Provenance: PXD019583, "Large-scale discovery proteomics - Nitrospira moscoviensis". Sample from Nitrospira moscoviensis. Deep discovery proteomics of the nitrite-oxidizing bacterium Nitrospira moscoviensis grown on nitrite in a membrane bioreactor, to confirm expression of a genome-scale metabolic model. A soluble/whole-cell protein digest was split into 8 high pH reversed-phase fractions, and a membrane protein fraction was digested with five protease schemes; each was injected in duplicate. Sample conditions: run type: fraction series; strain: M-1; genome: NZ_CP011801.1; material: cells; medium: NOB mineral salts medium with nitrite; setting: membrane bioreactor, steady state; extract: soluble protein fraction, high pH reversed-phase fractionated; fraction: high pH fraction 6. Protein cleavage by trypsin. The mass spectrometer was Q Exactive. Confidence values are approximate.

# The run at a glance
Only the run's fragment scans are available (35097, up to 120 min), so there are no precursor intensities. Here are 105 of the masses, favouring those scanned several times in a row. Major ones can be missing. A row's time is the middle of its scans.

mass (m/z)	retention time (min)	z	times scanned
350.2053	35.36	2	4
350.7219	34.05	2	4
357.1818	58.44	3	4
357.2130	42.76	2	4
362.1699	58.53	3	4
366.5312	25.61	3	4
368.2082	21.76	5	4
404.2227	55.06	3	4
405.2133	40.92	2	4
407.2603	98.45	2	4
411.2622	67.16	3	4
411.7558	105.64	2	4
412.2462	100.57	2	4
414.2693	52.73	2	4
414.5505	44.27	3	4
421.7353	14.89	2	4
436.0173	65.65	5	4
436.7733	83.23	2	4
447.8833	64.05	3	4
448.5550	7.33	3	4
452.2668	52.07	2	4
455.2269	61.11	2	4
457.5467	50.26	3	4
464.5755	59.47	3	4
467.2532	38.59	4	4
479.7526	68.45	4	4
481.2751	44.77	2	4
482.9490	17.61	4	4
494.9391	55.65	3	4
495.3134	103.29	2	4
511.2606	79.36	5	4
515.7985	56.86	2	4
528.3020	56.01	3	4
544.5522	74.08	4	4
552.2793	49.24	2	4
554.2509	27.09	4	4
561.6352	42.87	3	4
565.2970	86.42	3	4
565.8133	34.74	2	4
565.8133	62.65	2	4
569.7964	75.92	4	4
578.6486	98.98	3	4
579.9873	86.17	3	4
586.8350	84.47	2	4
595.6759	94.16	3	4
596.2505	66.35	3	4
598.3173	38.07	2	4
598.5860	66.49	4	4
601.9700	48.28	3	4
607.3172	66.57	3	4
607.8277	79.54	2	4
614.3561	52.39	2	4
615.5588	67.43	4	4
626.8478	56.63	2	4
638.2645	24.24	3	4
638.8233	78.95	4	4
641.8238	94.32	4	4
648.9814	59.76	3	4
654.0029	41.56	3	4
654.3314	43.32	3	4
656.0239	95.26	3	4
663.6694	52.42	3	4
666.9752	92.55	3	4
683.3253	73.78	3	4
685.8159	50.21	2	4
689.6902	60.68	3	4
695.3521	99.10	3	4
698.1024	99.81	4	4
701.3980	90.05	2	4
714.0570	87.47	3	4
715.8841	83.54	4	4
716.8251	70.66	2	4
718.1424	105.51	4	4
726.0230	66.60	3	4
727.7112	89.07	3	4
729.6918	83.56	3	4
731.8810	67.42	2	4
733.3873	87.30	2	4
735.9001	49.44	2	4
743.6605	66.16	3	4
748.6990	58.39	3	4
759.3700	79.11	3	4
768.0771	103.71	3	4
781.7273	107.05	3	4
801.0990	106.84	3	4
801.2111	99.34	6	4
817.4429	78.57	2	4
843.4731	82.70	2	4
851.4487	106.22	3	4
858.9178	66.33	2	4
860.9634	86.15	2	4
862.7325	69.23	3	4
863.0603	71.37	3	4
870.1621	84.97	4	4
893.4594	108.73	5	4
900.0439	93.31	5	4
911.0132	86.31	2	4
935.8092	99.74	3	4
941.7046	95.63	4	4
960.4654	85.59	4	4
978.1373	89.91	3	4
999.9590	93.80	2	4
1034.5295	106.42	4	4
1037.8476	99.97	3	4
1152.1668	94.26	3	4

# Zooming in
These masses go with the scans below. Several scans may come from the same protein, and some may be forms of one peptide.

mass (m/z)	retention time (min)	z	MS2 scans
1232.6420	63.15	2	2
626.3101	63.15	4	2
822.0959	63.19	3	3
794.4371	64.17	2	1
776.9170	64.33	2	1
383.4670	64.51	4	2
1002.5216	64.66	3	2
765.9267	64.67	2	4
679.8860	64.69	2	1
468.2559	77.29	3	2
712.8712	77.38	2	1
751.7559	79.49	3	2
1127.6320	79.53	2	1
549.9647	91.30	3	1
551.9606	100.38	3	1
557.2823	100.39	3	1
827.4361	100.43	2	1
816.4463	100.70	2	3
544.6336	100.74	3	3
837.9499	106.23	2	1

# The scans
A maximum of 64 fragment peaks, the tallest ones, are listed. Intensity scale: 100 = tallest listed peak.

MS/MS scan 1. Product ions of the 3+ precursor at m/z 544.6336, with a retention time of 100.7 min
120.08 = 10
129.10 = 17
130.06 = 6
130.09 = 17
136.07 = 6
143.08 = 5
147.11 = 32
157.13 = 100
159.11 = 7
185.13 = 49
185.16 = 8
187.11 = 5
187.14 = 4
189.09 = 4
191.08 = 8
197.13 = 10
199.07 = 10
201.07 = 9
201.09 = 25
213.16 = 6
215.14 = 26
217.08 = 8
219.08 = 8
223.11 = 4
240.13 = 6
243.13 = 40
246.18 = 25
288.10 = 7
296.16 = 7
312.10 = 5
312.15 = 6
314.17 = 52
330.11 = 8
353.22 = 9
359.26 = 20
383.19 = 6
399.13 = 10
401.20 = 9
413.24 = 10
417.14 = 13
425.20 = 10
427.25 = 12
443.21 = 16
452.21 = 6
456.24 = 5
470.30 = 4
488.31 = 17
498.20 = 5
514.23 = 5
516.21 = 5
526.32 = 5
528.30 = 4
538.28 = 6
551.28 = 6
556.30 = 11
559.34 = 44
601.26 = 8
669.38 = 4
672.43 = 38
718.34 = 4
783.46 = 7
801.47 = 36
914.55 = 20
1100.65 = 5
Assigned peaks:
| m/z | ion |
|---|---|
| 129.10 | y1-H2O |
| 130.09 | y1-NH3 |
| 147.11 | y1 |
| 157.13 | a2 |
| 159.11 | int(SV-CO) |
| 185.13 | b2 |
| 185.16 | int(VL-CO) |
| 187.11 | int(SV) |
| 189.09 | int(ES-CO) |
| 191.08 | int(SM-CO) |
| 199.07 | int(ES-H2O) |
| 201.07 | int(SM-H2O) |
| 201.09 | int(AE) |
| 213.16 | int(VL) |
| 215.14 | int(IE-CO) |
| 217.08 | int(ES) |
| 219.08 | int(SM) |
| 243.13 | int(IE) |
| 246.18 | y2 |
| 296.16 | b3-H2O |
| 314.17 | b3 |
| 359.26 | y3 |
| 383.19 | b4-H2O |
| 401.20 | b4 |
| 413.24 | int(AELV) |
| 427.25 | int(LELA) |
| 443.21 | int(ELAE) |
| 470.30 | y4-H2O |
| 488.31 | y4 |
| 514.23 | b5-H2O |
| 559.34 | y5 |
| 601.26 | b6-H2O |
| 672.43 | y6 |
| 718.34 | b7 |
| 783.46 | y7-H2O |
| 801.47 | y7 |
| 914.55 | y8 |
| 1100.65 | y10 |
Top candidate: AIESMSVLELAELVK
P(correct): 99%

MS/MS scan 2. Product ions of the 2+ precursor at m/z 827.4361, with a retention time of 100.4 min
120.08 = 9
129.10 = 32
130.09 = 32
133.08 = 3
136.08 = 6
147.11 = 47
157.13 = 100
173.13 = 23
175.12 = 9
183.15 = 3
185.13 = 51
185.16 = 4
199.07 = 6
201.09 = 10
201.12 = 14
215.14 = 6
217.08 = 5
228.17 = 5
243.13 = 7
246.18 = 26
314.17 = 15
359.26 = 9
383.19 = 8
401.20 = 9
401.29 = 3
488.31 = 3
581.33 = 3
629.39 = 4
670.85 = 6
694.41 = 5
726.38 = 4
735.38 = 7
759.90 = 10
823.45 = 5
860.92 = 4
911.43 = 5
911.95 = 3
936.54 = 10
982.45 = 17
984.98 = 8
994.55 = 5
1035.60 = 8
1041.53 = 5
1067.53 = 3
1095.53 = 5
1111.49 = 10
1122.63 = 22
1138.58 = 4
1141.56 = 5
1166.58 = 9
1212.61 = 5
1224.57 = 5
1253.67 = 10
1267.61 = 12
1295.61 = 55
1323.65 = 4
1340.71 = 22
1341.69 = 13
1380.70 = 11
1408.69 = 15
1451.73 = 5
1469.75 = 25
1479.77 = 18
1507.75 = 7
Compared with scan 1, this peptide measures about 21.98 Da heavier. The peaks in common include scan 1's b2, b3, b4, y1, y2, y3 and y4. Shifted by that mass: scan 1's y7 to 823.45, y8 to 936.54, y10 to 1122.63.
Assigned peaks:
| m/z | ion |
|---|---|
| 129.10 | y1-H2O |
| 130.09 | y1-NH3 |
| 147.11 | y1 |
| 157.13 | a2 |
| 185.13 | b2 |
| 199.07 | int(ES-H2O) |
| 201.09 | int(AE) |
| 215.14 | int(IE-CO) |
| 217.08 | int(ES) |
| 228.17 | y2-H2O |
| 243.13 | int(IE) |
| 246.18 | y2 |
| 314.17 | b3 |
| 359.26 | y3 |
| 383.19 | b4-H2O |
| 401.20 | b4 |
| 488.31 | y4 |
| 670.85 | y12 2+ |
| 726.38 | y13-H2O 2+ |
| 735.38 | y13 2+ |
| 823.45 | y7 |
| 936.54 | y8 |
| 982.45 | b9 |
| 1035.60 | y9 |
| 1067.53 | a10 |
| 1095.53 | b10 |
| 1122.63 | y10 |
| 1138.58 | a11 |
| 1166.58 | b11 |
| 1253.67 | y11 |
| 1267.61 | a12 |
| 1295.61 | b12 |
| 1340.71 | y12 |
| 1380.70 | a13 |
| 1408.69 | b13 |
| 1451.73 | y13-H2O |
| 1469.75 | y13 |
| 1479.77 | a14 |
| 1507.75 | b14 |
Top candidate: AIESMSVLELAELVK with a sodium ion in place of a proton (+21.982 Da); the site is not settled
P(correct): 90%

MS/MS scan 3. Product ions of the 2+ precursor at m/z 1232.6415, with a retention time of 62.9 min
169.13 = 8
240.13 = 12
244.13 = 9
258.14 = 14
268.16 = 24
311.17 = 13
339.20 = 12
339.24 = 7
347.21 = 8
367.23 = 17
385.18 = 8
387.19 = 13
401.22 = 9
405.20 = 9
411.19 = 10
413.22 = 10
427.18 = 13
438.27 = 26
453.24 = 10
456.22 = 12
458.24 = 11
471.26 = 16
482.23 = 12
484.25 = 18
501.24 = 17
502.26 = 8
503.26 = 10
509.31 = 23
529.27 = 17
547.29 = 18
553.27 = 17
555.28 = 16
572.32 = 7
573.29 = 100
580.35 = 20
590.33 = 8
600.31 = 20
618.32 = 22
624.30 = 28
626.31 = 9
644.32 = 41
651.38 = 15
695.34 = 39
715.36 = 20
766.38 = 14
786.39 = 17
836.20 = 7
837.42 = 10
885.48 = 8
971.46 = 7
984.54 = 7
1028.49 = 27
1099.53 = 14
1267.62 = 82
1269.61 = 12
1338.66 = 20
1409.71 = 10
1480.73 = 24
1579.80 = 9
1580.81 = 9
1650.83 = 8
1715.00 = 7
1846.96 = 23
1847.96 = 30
Assigned peaks:
| m/z | ion |
|---|---|
| 240.13 | int(AAP) |
| 244.13 | int(TAA) |
| 258.14 | y2-H2O |
| 268.16 | int(APV) |
| 311.17 | int(AAAP) |
| 339.20 | int(AAPV) |
| 367.23 | int(PVAV) |
| 405.20 | y3 |
| 411.19 | int(PAAGGG) |
| 427.18 | int(PAEE) |
| 438.27 | int(PVAVA) |
| 458.24 | b5-H2O |
| 509.31 | int(PVAVAA) |
| 529.27 | b6-H2O |
| 547.29 | b6 |
| 555.28 | y5-H2O |
| 573.29 | y5 |
| 590.33 | a7 |
| 600.31 | b7-H2O |
| 618.32 | b7 |
| 626.31 | y6-H2O |
| 644.32 | y6 |
| 715.36 | y7 |
| 786.39 | y8 |
| 885.48 | b10 |
| 971.46 | y11 |
| 984.54 | b11 |
| 1028.49 | y12 |
| 1099.53 | y13 |
| 1267.62 | y15 |
| 1338.66 | y16 |
| 1409.71 | y17 |
| 1480.73 | y18 |
| 1579.80 | y19 |
| 1580.81 | y19 13C |
| 1650.83 | y20 |
| 1846.96 | y22 |
| 1847.96 | y22 13C |
Top candidate: FGVTAAAPVAVAAAPAAGGGAAAAPAEEK
P(correct): 99%

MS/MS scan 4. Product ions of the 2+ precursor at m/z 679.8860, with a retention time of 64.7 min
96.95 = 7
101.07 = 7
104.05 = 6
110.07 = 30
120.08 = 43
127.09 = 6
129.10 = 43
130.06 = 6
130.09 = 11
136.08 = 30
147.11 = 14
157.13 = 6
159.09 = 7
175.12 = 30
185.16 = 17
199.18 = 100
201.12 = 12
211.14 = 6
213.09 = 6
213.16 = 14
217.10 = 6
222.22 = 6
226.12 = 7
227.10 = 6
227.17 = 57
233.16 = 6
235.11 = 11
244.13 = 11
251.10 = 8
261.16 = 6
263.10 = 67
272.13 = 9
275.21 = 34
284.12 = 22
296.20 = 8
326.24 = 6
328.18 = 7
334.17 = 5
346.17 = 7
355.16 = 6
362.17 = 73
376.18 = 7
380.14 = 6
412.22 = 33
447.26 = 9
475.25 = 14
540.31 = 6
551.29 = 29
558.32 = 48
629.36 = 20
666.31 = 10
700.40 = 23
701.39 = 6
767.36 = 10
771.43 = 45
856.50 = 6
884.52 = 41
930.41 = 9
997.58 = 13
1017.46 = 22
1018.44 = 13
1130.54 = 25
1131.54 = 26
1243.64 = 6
Assigned peaks:
| m/z | ion |
|---|---|
| 120.08 | immonium F |
| 129.10 | y1-H2O |
| 130.09 | y1-NH3 |
| 147.11 | y1 |
| 235.11 | a2 |
| 263.10 | b2 |
| 275.21 | y2 |
| 284.12 | int(PAD) |
| 326.24 | int(VIL) |
| 328.18 | int(DVI) |
| 334.17 | a3 |
| 355.16 | int(APAD) |
| 362.17 | b3 |
| 412.22 | int(PADK) |
| 447.26 | a4 |
| 475.25 | b4 |
| 540.31 | y5-H2O |
| 558.32 | y5 |
| 629.36 | y6 |
| 700.40 | y7 |
| 771.43 | y8 |
| 884.52 | y9 |
Top candidate: FDVILAAAPADKK
P(correct): 99%

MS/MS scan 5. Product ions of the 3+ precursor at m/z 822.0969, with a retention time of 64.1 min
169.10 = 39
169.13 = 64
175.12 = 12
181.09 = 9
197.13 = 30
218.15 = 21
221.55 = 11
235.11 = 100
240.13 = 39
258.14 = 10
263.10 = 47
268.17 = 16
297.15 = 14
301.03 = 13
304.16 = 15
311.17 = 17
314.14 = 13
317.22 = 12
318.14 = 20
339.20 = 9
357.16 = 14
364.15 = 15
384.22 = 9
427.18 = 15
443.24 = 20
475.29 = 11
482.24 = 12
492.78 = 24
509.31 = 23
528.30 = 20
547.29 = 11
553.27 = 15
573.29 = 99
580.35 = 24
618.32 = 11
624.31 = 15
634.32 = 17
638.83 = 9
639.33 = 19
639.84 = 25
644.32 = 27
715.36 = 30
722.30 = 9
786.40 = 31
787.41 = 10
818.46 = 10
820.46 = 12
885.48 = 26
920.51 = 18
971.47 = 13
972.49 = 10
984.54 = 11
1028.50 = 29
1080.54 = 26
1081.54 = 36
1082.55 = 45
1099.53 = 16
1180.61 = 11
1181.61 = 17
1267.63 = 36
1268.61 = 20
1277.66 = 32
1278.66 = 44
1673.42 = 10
Same neutral mass as scan 3, at another charge. The peaks in common include scan 3's y5, y6, y7, y8, y11, y12, y13 and y15.
Assigned peaks:
| m/z | ion |
|---|---|
| 240.13 | int(AAP) |
| 258.14 | y2-H2O |
| 268.17 | int(APV) |
| 297.15 | int(PAAG) |
| 304.16 | b3 |
| 311.17 | int(AAAP) |
| 339.20 | int(AAPV) |
| 427.18 | int(PAEE) |
| 509.31 | int(PVAVAA) |
| 547.29 | b6 |
| 573.29 | y5 |
| 618.32 | b7 |
| 634.32 | y15 2+ |
| 644.32 | y6 |
| 715.36 | y7 |
| 786.40 | y8 |
| 885.48 | b10 |
| 971.47 | y11 |
| 984.54 | b11 |
| 1028.50 | y12 |
| 1081.54 | y13-H2O |
| 1082.55 | y13-H2O 13C |
| 1099.53 | y13 |
| 1267.63 | y15 |
Top candidate: FGVTAAAPVAVAAAPAAGGGAAAAPAEEK
P(correct): 90%

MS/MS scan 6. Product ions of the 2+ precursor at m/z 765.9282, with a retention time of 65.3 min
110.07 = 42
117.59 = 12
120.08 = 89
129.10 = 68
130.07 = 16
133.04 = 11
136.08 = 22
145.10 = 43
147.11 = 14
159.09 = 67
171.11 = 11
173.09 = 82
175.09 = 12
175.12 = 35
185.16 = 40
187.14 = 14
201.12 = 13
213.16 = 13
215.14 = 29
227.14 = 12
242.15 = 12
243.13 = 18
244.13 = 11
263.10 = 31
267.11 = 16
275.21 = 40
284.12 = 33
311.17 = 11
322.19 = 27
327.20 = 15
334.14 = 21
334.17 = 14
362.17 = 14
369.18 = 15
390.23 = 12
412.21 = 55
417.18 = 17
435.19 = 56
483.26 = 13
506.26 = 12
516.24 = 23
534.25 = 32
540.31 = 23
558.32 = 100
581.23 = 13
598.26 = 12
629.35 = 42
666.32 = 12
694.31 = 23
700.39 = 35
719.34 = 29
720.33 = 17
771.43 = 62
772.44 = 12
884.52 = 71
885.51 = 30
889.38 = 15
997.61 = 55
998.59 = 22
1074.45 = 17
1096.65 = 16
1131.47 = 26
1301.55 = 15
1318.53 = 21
Relative to scan 4, this peptide measures about 172.08 Da heavier. Recurring here: scan 4's y1, y2, y5, y6, y7, y8 and y9. Moved by the same mass: that scan's b2 to 435.19 (b4 here), b3 to 534.25 (b5 here).
Assigned peaks:
| m/z | ion |
|---|---|
| 120.08 | immonium F |
| 129.10 | y1-H2O |
| 145.10 | a2 |
| 147.11 | y1 |
| 173.09 | b2 |
| 185.16 | int(VI-CO) |
| 213.16 | int(VI) |
| 263.10 | int(FD) |
| 275.21 | y2 |
| 284.12 | int(PAD) |
| 311.17 | int(AAAP) |
| 327.20 | int(LAAA) |
| 334.14 | int(AFD) |
| 362.17 | int(FDV) |
| 390.23 | y3 |
| 412.21 | int(PADK) |
| 417.18 | b4-H2O |
| 435.19 | b4 |
| 506.26 | a5 |
| 516.24 | b5-H2O |
| 534.25 | b5 |
| 540.31 | y5-H2O |
| 558.32 | y5 |
| 629.35 | y6 |
| 700.39 | y7 |
| 771.43 | y8 |
| 884.52 | y9 |
| 997.61 | y10 |
| 1096.65 | y11 |
Top candidate: TAFDVILAAAPADKK
P(correct): 99%

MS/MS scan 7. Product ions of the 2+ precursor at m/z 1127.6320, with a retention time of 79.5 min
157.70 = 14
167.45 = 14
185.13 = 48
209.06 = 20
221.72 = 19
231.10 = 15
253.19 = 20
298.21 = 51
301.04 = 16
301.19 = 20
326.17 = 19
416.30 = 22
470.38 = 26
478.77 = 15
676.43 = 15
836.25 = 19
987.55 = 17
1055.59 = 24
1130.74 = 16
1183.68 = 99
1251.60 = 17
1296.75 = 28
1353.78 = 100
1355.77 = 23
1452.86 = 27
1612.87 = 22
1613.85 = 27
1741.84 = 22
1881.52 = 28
Assigned peaks:
| m/z | ion |
|---|---|
| 185.13 | b2 |
| 231.10 | int(TE) |
| 298.21 | b3 |
| 416.30 | y3 |
| 987.55 | y8 |
| 1183.68 | y10 |
| 1296.75 | y11 |
| 1353.78 | y12 |
| 1452.86 | y13 |
| 1612.87 | y14 |
Top candidate: LAILTEC(+57.02)VGLPVNQVTELRK at M+1
P(correct): 90%

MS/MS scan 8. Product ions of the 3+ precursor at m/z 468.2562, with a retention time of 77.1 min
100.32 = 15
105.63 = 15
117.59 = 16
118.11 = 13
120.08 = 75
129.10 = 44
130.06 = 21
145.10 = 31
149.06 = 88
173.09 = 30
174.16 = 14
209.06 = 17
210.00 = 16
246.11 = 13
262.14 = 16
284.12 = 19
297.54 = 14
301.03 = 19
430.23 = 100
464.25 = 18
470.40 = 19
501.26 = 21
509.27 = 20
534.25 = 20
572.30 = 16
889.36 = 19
Against scan 6, this peptide measures about 128.10 Da lighter. Shared peaks include scan 6's b2 and b5. Moved by the same mass: scan 6's y3 to 262.14 (y2 here), y5 to 430.23 (y4 here), y6 to 501.26 (y5 here), y7 to 572.30 (y6 here).
Assigned peaks:
| m/z | ion |
|---|---|
| 120.08 | immonium F |
| 129.10 | y1-H2O |
| 145.10 | a2 |
| 173.09 | b2 |
| 262.14 | y2 |
| 284.12 | int(PAD) |
| 430.23 | y4 |
| 501.26 | y5 |
| 534.25 | b5 |
| 572.30 | y6 |
Top candidate: TAFDVILAAAPADK
P(correct): 90%

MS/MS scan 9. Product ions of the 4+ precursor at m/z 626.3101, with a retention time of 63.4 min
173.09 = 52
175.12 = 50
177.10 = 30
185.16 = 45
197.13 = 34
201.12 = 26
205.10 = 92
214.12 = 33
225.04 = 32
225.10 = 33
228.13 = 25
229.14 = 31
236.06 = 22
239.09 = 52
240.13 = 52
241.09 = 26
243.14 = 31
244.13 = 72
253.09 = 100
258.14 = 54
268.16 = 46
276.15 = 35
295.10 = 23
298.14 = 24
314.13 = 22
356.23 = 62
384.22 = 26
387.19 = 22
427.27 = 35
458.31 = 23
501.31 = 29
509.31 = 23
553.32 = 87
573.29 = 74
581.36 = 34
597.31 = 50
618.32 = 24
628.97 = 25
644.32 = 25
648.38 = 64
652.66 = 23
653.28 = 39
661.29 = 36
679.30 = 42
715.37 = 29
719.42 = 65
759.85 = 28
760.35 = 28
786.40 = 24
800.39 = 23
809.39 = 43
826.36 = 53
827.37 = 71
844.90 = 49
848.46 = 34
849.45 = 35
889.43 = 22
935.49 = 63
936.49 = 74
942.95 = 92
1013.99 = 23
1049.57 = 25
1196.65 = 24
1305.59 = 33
Assigned peaks: none
Top candidate: not identified

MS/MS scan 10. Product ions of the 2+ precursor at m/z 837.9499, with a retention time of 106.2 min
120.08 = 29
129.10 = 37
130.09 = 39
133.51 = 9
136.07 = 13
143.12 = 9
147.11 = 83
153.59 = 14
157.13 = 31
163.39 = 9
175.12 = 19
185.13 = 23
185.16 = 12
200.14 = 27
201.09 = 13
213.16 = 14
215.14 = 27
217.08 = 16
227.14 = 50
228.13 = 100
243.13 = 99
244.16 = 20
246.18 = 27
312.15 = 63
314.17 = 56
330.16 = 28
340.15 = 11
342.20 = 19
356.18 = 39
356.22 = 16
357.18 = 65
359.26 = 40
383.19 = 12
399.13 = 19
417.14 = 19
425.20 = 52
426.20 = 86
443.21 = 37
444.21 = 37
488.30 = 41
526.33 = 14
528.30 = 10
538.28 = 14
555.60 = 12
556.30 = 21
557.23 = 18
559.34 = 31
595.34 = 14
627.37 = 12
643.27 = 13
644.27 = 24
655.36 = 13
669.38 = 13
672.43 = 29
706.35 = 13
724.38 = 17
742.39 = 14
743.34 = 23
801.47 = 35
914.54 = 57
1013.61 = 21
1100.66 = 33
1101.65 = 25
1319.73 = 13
Compared with scan 1, this peptide measures about 43.01 Da heavier. Recurring here: scan 1's y1, y2, y3, y4, y5, y6, y7 and y8. Shifted by that mass: that scan's b2 to 228.13, b3 to 357.18, b4 to 444.21.
Assigned peaks:
| m/z | ion |
|---|---|
| 129.10 | y1-H2O |
| 130.09 | y1-NH3 |
| 147.11 | y1 |
| 157.13 | int(LA-CO) |
| 185.13 | int(LA) |
| 185.16 | int(VL-CO) |
| 200.14 | a2 |
| 201.09 | int(AE) |
| 213.16 | int(VL) |
| 215.14 | int(IE-CO) |
| 217.08 | int(ES) |
| 228.13 | b2 |
| 243.13 | int(IE) |
| 246.18 | y2 |
| 312.15 | int(IES-H2O) |
| 314.17 | int(ELA) |
| 330.16 | int(IES) |
| 342.20 | int(VLE) |
| 356.22 | int(LEL) |
| 357.18 | b3 |
| 359.26 | y3 |
| 426.20 | b4-H2O |
| 443.21 | int(ELAE) |
| 444.21 | b4 |
| 488.30 | y4 |
| 557.23 | b5-H2O |
| 559.34 | y5 |
| 644.27 | b6-H2O |
| 672.43 | y6 |
| 724.38 | y13 2+ |
| 743.34 | b7-H2O |
| 801.47 | y7 |
| 914.54 | y8 |
| 1013.61 | y9 |
Top candidate: (+43.01)-AIESMSVLELAELVK
P(correct): 90%

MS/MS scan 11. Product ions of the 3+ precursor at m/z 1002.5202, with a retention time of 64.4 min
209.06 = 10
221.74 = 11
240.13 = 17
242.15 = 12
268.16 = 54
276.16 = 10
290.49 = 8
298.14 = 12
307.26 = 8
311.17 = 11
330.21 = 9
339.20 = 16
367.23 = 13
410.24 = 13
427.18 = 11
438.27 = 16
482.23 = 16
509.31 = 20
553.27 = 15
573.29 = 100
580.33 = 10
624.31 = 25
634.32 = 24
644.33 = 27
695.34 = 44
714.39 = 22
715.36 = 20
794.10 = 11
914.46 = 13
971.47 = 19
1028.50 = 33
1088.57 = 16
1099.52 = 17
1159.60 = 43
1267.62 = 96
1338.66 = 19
Relative to scan 5, this peptide measures about 541.27 Da heavier. Shared peaks include scan 5's y5, y6, y7, y11, y12, y13, y15 and y15 2+. Moved by the same mass: scan 5's b6 to 1088.57 (b11 here), b7 to 1159.60 (b12 here).
Assigned peaks:
| m/z | ion |
|---|---|
| 240.13 | int(AAP) |
| 242.15 | int(AVA) |
| 268.16 | int(APV) |
| 276.16 | y2 |
| 298.14 | int(PAE) |
| 311.17 | int(AAAP) |
| 339.20 | int(AAPV) |
| 367.23 | int(PVAV) |
| 427.18 | int(PAEE) |
| 509.31 | int(PVAVAA) |
| 573.29 | y5 |
| 634.32 | y15 2+ |
| 644.33 | y6 |
| 715.36 | y7 |
| 914.46 | y10 |
| 971.47 | y11 |
| 1028.50 | y12 |
| 1088.57 | b11 |
| 1099.52 | y13 |
| 1159.60 | b12 |
| 1267.62 | y15 |
| 1338.66 | y16 |
Top candidate: GLENKFGVTAAAPVAVAAAPAAGGGAAAAPAEEK
P(correct): 90%

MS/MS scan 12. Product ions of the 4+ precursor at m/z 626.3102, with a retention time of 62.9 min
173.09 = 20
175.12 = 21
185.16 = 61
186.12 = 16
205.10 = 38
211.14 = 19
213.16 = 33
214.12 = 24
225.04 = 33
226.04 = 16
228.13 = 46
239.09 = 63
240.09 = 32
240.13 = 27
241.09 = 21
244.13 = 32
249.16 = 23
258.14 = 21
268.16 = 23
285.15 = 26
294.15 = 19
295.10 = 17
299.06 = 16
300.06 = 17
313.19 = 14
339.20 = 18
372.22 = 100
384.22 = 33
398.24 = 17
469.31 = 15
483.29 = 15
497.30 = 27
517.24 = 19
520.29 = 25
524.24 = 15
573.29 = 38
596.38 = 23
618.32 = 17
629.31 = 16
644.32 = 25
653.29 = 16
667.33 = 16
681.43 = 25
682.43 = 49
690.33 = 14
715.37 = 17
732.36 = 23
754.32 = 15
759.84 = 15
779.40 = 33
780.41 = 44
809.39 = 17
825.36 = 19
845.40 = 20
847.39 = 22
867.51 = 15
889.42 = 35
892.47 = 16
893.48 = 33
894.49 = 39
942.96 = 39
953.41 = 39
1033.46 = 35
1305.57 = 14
Assigned peaks: none
Top candidate: no peptide assigned

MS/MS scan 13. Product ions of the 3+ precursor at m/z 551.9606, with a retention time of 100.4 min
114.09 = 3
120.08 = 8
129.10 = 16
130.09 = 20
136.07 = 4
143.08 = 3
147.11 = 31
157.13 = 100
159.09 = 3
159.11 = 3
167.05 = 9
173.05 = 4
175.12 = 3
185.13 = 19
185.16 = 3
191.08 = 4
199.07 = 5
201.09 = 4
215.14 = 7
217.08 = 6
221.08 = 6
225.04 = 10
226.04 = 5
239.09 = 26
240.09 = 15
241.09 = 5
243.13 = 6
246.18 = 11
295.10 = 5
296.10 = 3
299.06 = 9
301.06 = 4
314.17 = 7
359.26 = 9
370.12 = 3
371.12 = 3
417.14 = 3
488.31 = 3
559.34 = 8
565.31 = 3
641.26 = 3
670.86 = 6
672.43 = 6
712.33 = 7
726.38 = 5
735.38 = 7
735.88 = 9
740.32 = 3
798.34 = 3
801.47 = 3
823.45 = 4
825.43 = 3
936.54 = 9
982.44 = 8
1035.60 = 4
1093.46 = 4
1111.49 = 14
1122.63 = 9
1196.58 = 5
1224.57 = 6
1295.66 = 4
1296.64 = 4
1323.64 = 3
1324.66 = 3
The same neutral mass as scan 2, at another charge and at about the same time. The peaks in common include scan 2's y3, y4, y7, y8, y9, y10, y12 2+ and y13 2+.
Assigned peaks:
| m/z | ion |
|---|---|
| 129.10 | y1-H2O |
| 130.09 | y1-NH3 |
| 147.11 | y1 |
| 157.13 | a2 |
| 185.13 | b2 |
| 199.07 | int(ES-H2O) |
| 201.09 | int(AE) |
| 215.14 | int(IE-CO) |
| 217.08 | int(ES) |
| 243.13 | int(IE) |
| 246.18 | y2 |
| 314.17 | b3 |
| 359.26 | y3 |
| 488.31 | y4 |
| 559.34 | y5 |
| 670.86 | y12 2+ |
| 672.43 | y6 |
| 726.38 | y13-H2O 2+ |
| 735.38 | y13 2+ |
| 735.88 | y13 2+ 13C |
| 823.45 | y7 |
| 936.54 | y8 |
| 982.44 | b9 |
| 1035.60 | y9 |
| 1122.63 | y10 |
Top candidate: AIESMSVLELAELVK with a sodium ion in place of a proton (+21.982 Da) (unlocalised)
P(correct): 90%

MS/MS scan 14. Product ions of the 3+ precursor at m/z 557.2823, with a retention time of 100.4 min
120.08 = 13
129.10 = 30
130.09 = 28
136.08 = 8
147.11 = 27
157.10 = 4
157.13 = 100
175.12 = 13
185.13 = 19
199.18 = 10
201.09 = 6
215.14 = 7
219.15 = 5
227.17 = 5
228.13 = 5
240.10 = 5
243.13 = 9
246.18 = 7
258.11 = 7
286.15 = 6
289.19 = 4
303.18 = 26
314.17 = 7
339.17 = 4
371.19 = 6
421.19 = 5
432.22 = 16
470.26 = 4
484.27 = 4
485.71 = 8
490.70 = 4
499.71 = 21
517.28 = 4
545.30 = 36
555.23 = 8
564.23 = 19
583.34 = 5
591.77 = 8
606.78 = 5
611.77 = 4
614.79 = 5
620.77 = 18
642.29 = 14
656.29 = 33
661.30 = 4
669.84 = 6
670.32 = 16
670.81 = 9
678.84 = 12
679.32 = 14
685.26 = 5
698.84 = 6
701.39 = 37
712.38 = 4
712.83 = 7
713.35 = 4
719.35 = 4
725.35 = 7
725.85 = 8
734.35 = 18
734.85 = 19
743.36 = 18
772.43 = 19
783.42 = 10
Assigned peaks:
| m/z | ion |
|---|---|
| 129.10 | y1-H2O |
| 130.09 | y1-NH3 |
| 147.11 | y1 |
| 157.13 | a2 |
| 185.13 | b2 |
| 246.18 | y2 |
| 314.17 | b3 |
| 669.84 | y12-H2O 2+ |
| 670.32 | y12-NH3 2+ |
| 678.84 | y12 2+ |
| 734.35 | y13-H2O 2+ |
| 734.85 | y13-H2O 2+ 13C |
| 743.36 | y13 2+ |
Top candidate: AIESMSVLELAELVK plus a calcium ion in place of two protons (+37.947 Da), site not determined
P(correct): 35%
Alternative assignments: something unlisted - 65%

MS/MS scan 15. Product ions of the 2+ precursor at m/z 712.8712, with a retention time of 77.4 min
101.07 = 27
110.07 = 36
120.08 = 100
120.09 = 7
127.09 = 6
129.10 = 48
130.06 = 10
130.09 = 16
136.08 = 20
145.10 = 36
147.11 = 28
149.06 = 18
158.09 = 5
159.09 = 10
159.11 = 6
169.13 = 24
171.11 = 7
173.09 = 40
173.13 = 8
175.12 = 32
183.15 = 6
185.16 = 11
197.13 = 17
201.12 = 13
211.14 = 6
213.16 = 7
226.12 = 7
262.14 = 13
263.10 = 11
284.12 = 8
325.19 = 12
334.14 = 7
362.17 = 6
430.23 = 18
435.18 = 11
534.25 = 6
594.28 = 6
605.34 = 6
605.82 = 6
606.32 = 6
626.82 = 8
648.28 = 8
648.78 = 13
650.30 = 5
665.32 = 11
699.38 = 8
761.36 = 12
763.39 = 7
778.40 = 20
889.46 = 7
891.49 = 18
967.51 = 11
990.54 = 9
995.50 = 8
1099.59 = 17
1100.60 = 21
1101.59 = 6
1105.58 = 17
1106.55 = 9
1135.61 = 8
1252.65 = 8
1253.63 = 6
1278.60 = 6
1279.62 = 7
Compared with scan 8, the neutral mass is about 21.98 Da heavier. Shared peaks include that scan's b2 and b5. Shifted by that mass: that scan's y2 to 284.12, y6 to 594.28.
Assigned peaks:
| m/z | ion |
|---|---|
| 120.08 | immonium F |
| 129.10 | y1-H2O |
| 130.09 | y1-NH3 |
| 145.10 | a2 |
| 147.11 | y1 |
| 173.09 | b2 |
| 284.12 | y2 |
| 334.14 | int(AFD) |
| 362.17 | int(FDV) |
| 435.18 | b4 |
| 534.25 | b5 |
| 594.28 | y6 |
| 626.82 | y12 2+ |
| 665.32 | y7 |
| 778.40 | y8 |
| 891.49 | y9 |
| 1105.58 | y11 |
| 1252.65 | y12 |
Top candidate: TAFDVILAAAPADK and a sodium ion in place of a proton (+21.982 Da), position not fixed by the fragments
P(correct): 90%

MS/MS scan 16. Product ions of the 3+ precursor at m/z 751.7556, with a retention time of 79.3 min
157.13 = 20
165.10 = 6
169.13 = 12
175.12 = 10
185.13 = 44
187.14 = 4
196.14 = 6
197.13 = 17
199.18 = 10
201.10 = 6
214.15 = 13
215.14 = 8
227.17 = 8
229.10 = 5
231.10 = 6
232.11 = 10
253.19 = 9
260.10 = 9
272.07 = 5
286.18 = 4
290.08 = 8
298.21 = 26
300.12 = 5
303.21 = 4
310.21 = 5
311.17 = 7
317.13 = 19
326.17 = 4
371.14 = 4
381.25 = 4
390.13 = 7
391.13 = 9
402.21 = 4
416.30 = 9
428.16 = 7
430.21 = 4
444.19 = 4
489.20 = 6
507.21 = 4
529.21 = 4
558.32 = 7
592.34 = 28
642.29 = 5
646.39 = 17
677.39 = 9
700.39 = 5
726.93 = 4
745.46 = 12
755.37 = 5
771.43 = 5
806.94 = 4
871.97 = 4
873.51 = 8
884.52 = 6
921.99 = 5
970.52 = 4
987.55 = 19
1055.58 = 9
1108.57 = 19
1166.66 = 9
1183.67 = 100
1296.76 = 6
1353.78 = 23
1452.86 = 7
Assigned peaks:
| m/z | ion |
|---|---|
| 157.13 | a2 |
| 169.13 | int(PV-CO) |
| 185.13 | b2 |
| 187.14 | int(LT-CO) |
| 197.13 | int(PV) |
| 199.18 | int(IL-CO) |
| 215.14 | int(LT) |
| 227.17 | int(IL) |
| 231.10 | int(TE) |
| 232.11 | int(C(+57.02)V-CO) |
| 260.10 | int(C(+57.02)V) |
| 272.07 | int(EC(+57.02)-H2O) |
| 290.08 | int(EC(+57.02)) |
| 298.21 | b3 |
| 303.21 | y2 |
| 310.21 | int(LPV) |
| 311.17 | int(PVN) |
| 317.13 | int(C(+57.02)VG) |
| 391.13 | int(TEC(+57.02)) |
| 416.30 | y3 |
| 430.21 | int(C(+57.02)VGL) |
| 592.34 | y10 2+ |
| 646.39 | y5 |
| 677.39 | y12 2+ |
| 726.93 | y13 2+ |
| 745.46 | y6 |
| 806.94 | y14 2+ |
| 873.51 | y7 |
| 921.99 | y16 2+ |
| 970.52 | y8-NH3 |
| 987.55 | y8 |
| 1166.66 | y10-NH3 |
| 1183.67 | y10 |
| 1296.76 | y11 |
| 1353.78 | y12 |
| 1452.86 | y13 |
Top candidate: LAILTEC(+57.02)VGLPVNQVTELRK
P(correct): 99%

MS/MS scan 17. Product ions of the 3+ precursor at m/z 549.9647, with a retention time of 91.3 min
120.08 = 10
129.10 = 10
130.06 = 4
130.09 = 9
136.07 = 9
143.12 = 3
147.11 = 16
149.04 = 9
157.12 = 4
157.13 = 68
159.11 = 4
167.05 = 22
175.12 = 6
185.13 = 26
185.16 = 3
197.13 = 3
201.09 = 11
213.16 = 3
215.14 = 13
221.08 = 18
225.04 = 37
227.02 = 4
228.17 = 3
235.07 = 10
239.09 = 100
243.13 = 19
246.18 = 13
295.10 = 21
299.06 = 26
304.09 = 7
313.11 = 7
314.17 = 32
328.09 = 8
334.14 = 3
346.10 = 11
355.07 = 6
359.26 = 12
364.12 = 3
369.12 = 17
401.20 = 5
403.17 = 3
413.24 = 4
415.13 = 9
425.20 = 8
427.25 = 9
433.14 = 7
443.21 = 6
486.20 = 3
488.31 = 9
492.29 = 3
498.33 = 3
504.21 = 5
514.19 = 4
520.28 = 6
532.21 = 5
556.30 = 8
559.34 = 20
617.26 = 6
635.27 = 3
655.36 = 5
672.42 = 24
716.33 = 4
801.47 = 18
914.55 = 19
Against scan 1, this peptide measures about 15.99 Da heavier. Recurring here: scan 1's y1, y2, y3, y4, y5, y6, y7 and y8.
Assigned peaks:
| m/z | ion |
|---|---|
| 129.10 | y1-H2O |
| 130.09 | y1-NH3 |
| 147.11 | y1 |
| 157.13 | a2 |
| 185.13 | b2 |
| 228.17 | y2-H2O |
| 246.18 | y2 |
| 314.17 | b3 |
| 334.14 | int(M(+15.99)SV) |
| 346.10 | int(ESM(+15.99)-H2O) |
| 359.26 | y3 |
| 364.12 | int(ESM(+15.99)) |
| 401.20 | b4 |
| 413.24 | int(AELV) |
| 427.25 | int(LELA) |
| 443.21 | int(ELAE) |
| 488.31 | y4 |
| 559.34 | y5 |
| 617.26 | b6-H2O |
| 635.27 | b6 |
| 672.42 | y6 |
| 716.33 | b7-H2O |
| 801.47 | y7 |
| 914.55 | y8 |
Top candidate: AIESM(+15.99)SVLELAELVK
P(correct): 99%

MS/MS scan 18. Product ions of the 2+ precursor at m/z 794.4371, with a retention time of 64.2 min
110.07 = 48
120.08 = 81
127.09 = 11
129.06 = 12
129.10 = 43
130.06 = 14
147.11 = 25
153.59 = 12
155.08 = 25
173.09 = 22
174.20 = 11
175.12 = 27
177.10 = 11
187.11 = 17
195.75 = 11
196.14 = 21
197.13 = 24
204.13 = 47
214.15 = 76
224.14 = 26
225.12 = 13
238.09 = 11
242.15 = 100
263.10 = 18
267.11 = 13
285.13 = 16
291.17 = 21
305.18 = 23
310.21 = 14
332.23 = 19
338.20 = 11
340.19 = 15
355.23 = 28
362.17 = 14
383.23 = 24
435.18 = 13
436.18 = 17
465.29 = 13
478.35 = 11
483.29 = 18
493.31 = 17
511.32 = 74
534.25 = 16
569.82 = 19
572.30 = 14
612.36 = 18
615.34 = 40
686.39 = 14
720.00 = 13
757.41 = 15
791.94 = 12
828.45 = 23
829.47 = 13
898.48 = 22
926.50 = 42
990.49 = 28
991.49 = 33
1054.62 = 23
Relative to scan 6, this peptide measures about 57.02 Da heavier. Recurring here: that scan's b2, b4, b5 and y1. Shifted by that mass: scan 6's y2 to 332.23, y5 to 615.34, y7 to 757.41, y8 to 828.45, y10 to 1054.62.
Assigned peaks:
| m/z | ion |
|---|---|
| 120.08 | immonium F |
| 129.10 | y1-H2O |
| 147.11 | y1 |
| 155.08 | b2-H2O |
| 173.09 | b2 |
| 332.23 | y2 |
| 362.17 | int(FDV) |
| 435.18 | b4 |
| 534.25 | b5 |
| 615.34 | y5 |
| 686.39 | y6 |
| 757.41 | y7 |
| 828.45 | y8 |
| 1054.62 | y10 |
Top candidate: TAFDVILAAAPADK(+57.02)K
P(correct): 65%
Alternative assignments: TAFDVILAAAPADKK(+57.02) - 5%; something unlisted - 30%
The peaks do not settle the modification site.

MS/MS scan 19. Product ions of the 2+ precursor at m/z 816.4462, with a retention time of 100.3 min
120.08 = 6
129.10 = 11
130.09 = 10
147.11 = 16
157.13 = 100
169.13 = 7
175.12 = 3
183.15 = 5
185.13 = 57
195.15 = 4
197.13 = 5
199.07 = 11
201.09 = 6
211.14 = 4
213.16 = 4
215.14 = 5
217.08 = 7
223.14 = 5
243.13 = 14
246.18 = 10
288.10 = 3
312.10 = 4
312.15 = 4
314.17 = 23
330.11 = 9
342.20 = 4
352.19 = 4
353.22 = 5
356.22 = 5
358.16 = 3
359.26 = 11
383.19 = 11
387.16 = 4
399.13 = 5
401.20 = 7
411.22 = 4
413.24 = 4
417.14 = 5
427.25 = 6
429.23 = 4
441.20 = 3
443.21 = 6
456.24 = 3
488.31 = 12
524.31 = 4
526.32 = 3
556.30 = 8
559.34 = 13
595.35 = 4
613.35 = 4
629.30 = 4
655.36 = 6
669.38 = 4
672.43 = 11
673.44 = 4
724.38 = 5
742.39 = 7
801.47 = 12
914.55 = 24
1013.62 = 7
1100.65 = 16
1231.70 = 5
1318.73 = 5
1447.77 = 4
Same neutral mass as scan 1, at another charge and at about the same time. The peaks in common include scan 1's y2, y3, y4, y5, y6, y7, y8 and y10.
Assigned peaks:
| m/z | ion |
|---|---|
| 129.10 | y1-H2O |
| 130.09 | y1-NH3 |
| 147.11 | y1 |
| 157.13 | a2 |
| 185.13 | b2 |
| 199.07 | int(ES-H2O) |
| 201.09 | int(AE) |
| 213.16 | int(VL) |
| 215.14 | int(IE-CO) |
| 217.08 | int(ES) |
| 243.13 | int(IE) |
| 246.18 | y2 |
| 314.17 | b3 |
| 342.20 | int(VLE) |
| 356.22 | int(LEL) |
| 359.26 | y3 |
| 383.19 | b4-H2O |
| 401.20 | b4 |
| 413.24 | int(AELV) |
| 427.25 | int(LELA) |
| 429.23 | int(SVLE) |
| 443.21 | int(ELAE) |
| 488.31 | y4 |
| 559.34 | y5 |
| 672.43 | y6 |
| 724.38 | y13 2+ |
| 801.47 | y7 |
| 914.55 | y8 |
| 1013.62 | y9 |
| 1100.65 | y10 |
| 1231.70 | y11 |
| 1318.73 | y12 |
| 1447.77 | y13 |
Top candidate: AIESMSVLELAELVK
P(correct): 99%

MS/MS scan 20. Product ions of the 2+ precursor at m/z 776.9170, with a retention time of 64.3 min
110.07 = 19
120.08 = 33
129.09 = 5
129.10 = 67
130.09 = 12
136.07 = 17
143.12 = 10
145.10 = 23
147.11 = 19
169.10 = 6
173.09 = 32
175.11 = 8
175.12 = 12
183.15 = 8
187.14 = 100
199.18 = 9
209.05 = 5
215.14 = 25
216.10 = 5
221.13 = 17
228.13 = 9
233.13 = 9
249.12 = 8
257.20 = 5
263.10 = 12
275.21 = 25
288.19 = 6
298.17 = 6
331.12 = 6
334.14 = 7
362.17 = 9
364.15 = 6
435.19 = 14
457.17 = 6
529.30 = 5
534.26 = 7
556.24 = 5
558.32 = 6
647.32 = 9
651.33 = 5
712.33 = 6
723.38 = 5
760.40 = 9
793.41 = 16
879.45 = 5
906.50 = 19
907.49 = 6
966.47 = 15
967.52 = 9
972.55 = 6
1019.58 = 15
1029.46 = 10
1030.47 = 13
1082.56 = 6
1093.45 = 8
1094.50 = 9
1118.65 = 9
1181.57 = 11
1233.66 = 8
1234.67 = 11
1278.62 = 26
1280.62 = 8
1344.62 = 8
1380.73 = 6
Against scan 6, the neutral mass is about 21.98 Da heavier. Recurring here: scan 6's b2, b4, b5, y1 and y2. Shifted by that mass: scan 6's y6 to 651.33, y8 to 793.41, y9 to 906.50, y10 to 1019.58, y11 to 1118.65.
Assigned peaks:
| m/z | ion |
|---|---|
| 120.08 | immonium F |
| 129.10 | y1-H2O |
| 130.09 | y1-NH3 |
| 145.10 | a2 |
| 147.11 | y1 |
| 173.09 | b2 |
| 257.20 | y2-H2O |
| 275.21 | y2 |
| 334.14 | int(AFD) |
| 362.17 | int(FDV) |
| 435.19 | b4 |
| 534.26 | b5 |
| 651.33 | y6 |
| 793.41 | y8 |
| 906.50 | y9 |
| 1019.58 | y10 |
| 1118.65 | y11 |
| 1233.66 | y12 |
| 1234.67 | y12 13C |
| 1278.62 | b13 |
| 1380.73 | y13 |
Top candidate: TAFDVILAAAPADKK + a sodium ion in place of a proton (+21.982 Da) (site open)
P(correct): 90%

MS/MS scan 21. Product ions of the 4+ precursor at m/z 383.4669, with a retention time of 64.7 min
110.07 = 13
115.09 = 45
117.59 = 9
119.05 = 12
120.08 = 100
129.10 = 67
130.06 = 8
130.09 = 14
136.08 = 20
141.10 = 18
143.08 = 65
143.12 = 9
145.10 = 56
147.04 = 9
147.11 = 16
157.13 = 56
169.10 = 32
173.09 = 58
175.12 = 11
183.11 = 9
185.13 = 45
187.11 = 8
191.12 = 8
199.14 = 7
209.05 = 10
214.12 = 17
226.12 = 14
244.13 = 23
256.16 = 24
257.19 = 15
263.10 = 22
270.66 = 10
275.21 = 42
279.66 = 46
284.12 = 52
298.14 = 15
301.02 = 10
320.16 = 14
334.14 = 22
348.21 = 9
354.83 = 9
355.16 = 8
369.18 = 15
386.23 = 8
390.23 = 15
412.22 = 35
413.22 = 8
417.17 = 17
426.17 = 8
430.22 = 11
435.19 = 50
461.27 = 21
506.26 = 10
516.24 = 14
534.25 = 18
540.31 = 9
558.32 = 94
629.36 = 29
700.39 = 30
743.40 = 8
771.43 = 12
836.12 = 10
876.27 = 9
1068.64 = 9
Same neutral mass as scan 6, at another charge. Shared peaks include that scan's b5, y1, y2, y3, y5, y6, y7 and y8.
Assigned peaks:
| m/z | ion |
|---|---|
| 115.09 | int(AA-CO) |
| 120.08 | immonium F |
| 129.10 | y1-H2O |
| 130.09 | y1-NH3 |
| 141.10 | int(AP-CO) |
| 143.08 | int(AA) |
| 145.10 | a2 |
| 147.11 | y1 |
| 157.13 | int(LA-CO) |
| 169.10 | int(AP) |
| 173.09 | b2 |
| 185.13 | int(LA) |
| 187.11 | y3-NH3 2+ |
| 214.12 | int(AAA) |
| 244.13 | int(DK) |
| 256.16 | int(LAA) |
| 257.19 | y2-H2O |
| 263.10 | int(FD) |
| 270.66 | y5-H2O 2+ |
| 275.21 | y2 |
| 279.66 | y5 2+ |
| 284.12 | int(PAD) |
| 320.16 | b3 |
| 334.14 | int(AFD) |
| 386.23 | y8 2+ |
| 390.23 | y3 |
| 412.22 | int(PADK) |
| 417.17 | b4-H2O |
| 435.19 | b4 |
| 461.27 | y4 |
| 506.26 | a5 |
| 516.24 | b5-H2O |
| 534.25 | b5 |
| 540.31 | y5-H2O |
| 558.32 | y5 |
| 629.36 | y6 |
| 700.39 | y7 |
| 771.43 | y8 |
Top candidate: TAFDVILAAAPADKK
P(correct): 99%

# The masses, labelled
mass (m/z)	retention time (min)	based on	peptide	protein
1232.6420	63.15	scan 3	FGVTAAAPVAVAAAPAAGGGAAAAPAEEK	rplJL
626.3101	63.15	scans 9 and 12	unknown	-
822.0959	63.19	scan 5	FGVTAAAPVAVAAAPAAGGGAAAAPAEEK	rplJL
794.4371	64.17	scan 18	TAFDVILAAAPADK(+57.02)K (uncertain)	rplJL, if the peptide is right
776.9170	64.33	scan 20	TAFDVILAAAPADKK and a sodium ion in place of a proton (+21.982 Da), position not fixed by the fragments	rplJL
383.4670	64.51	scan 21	TAFDVILAAAPADKK	rplJL
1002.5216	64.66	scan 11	GLENKFGVTAAAPVAVAAAPAAGGGAAAAPAEEK	rplJL
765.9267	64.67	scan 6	TAFDVILAAAPADKK	rplJL
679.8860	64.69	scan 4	FDVILAAAPADKK	rplJL
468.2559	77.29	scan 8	TAFDVILAAAPADK	rplJL
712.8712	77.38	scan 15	TAFDVILAAAPADK, carrying a sodium ion in place of a proton (+21.982 Da) at an undetermined site	rplJL
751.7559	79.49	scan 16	LAILTEC(+57.02)VGLPVNQVTELRK	rplJL
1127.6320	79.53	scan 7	LAILTEC(+57.02)VGLPVNQVTELRK at M+1	rplJL
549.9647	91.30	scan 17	AIESM(+15.99)SVLELAELVK	rplJL
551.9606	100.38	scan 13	AIESMSVLELAELVK and a sodium ion in place of a proton (+21.982 Da), position not fixed by the fragments	rplJL
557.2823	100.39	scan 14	AIESMSVLELAELVK with a calcium ion in place of two protons (+37.947 Da); the site is not settled (only a guess)	rplJL, if the peptide is right
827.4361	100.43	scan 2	AIESMSVLELAELVK with a sodium ion in place of a proton (+21.982 Da) (unlocalised)	rplJL
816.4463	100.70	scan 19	AIESMSVLELAELVK	rplJL
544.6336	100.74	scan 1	AIESMSVLELAELVK	rplJL
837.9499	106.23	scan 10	(+43.01)-AIESMSVLELAELVK	rplJL

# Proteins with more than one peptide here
- Scans 1, 2, 3, 4, 5, 6, 7, 8, 10, 11, 13, 15, 16, 17, 19, 20 and 21: 7 peptides of Multifunctional fusion protein (rplJL, A0A0K2G9H7). These scans cover residues 22-41 and 194-257 of its 312 residues. Scans 14 and 18 may belong here too.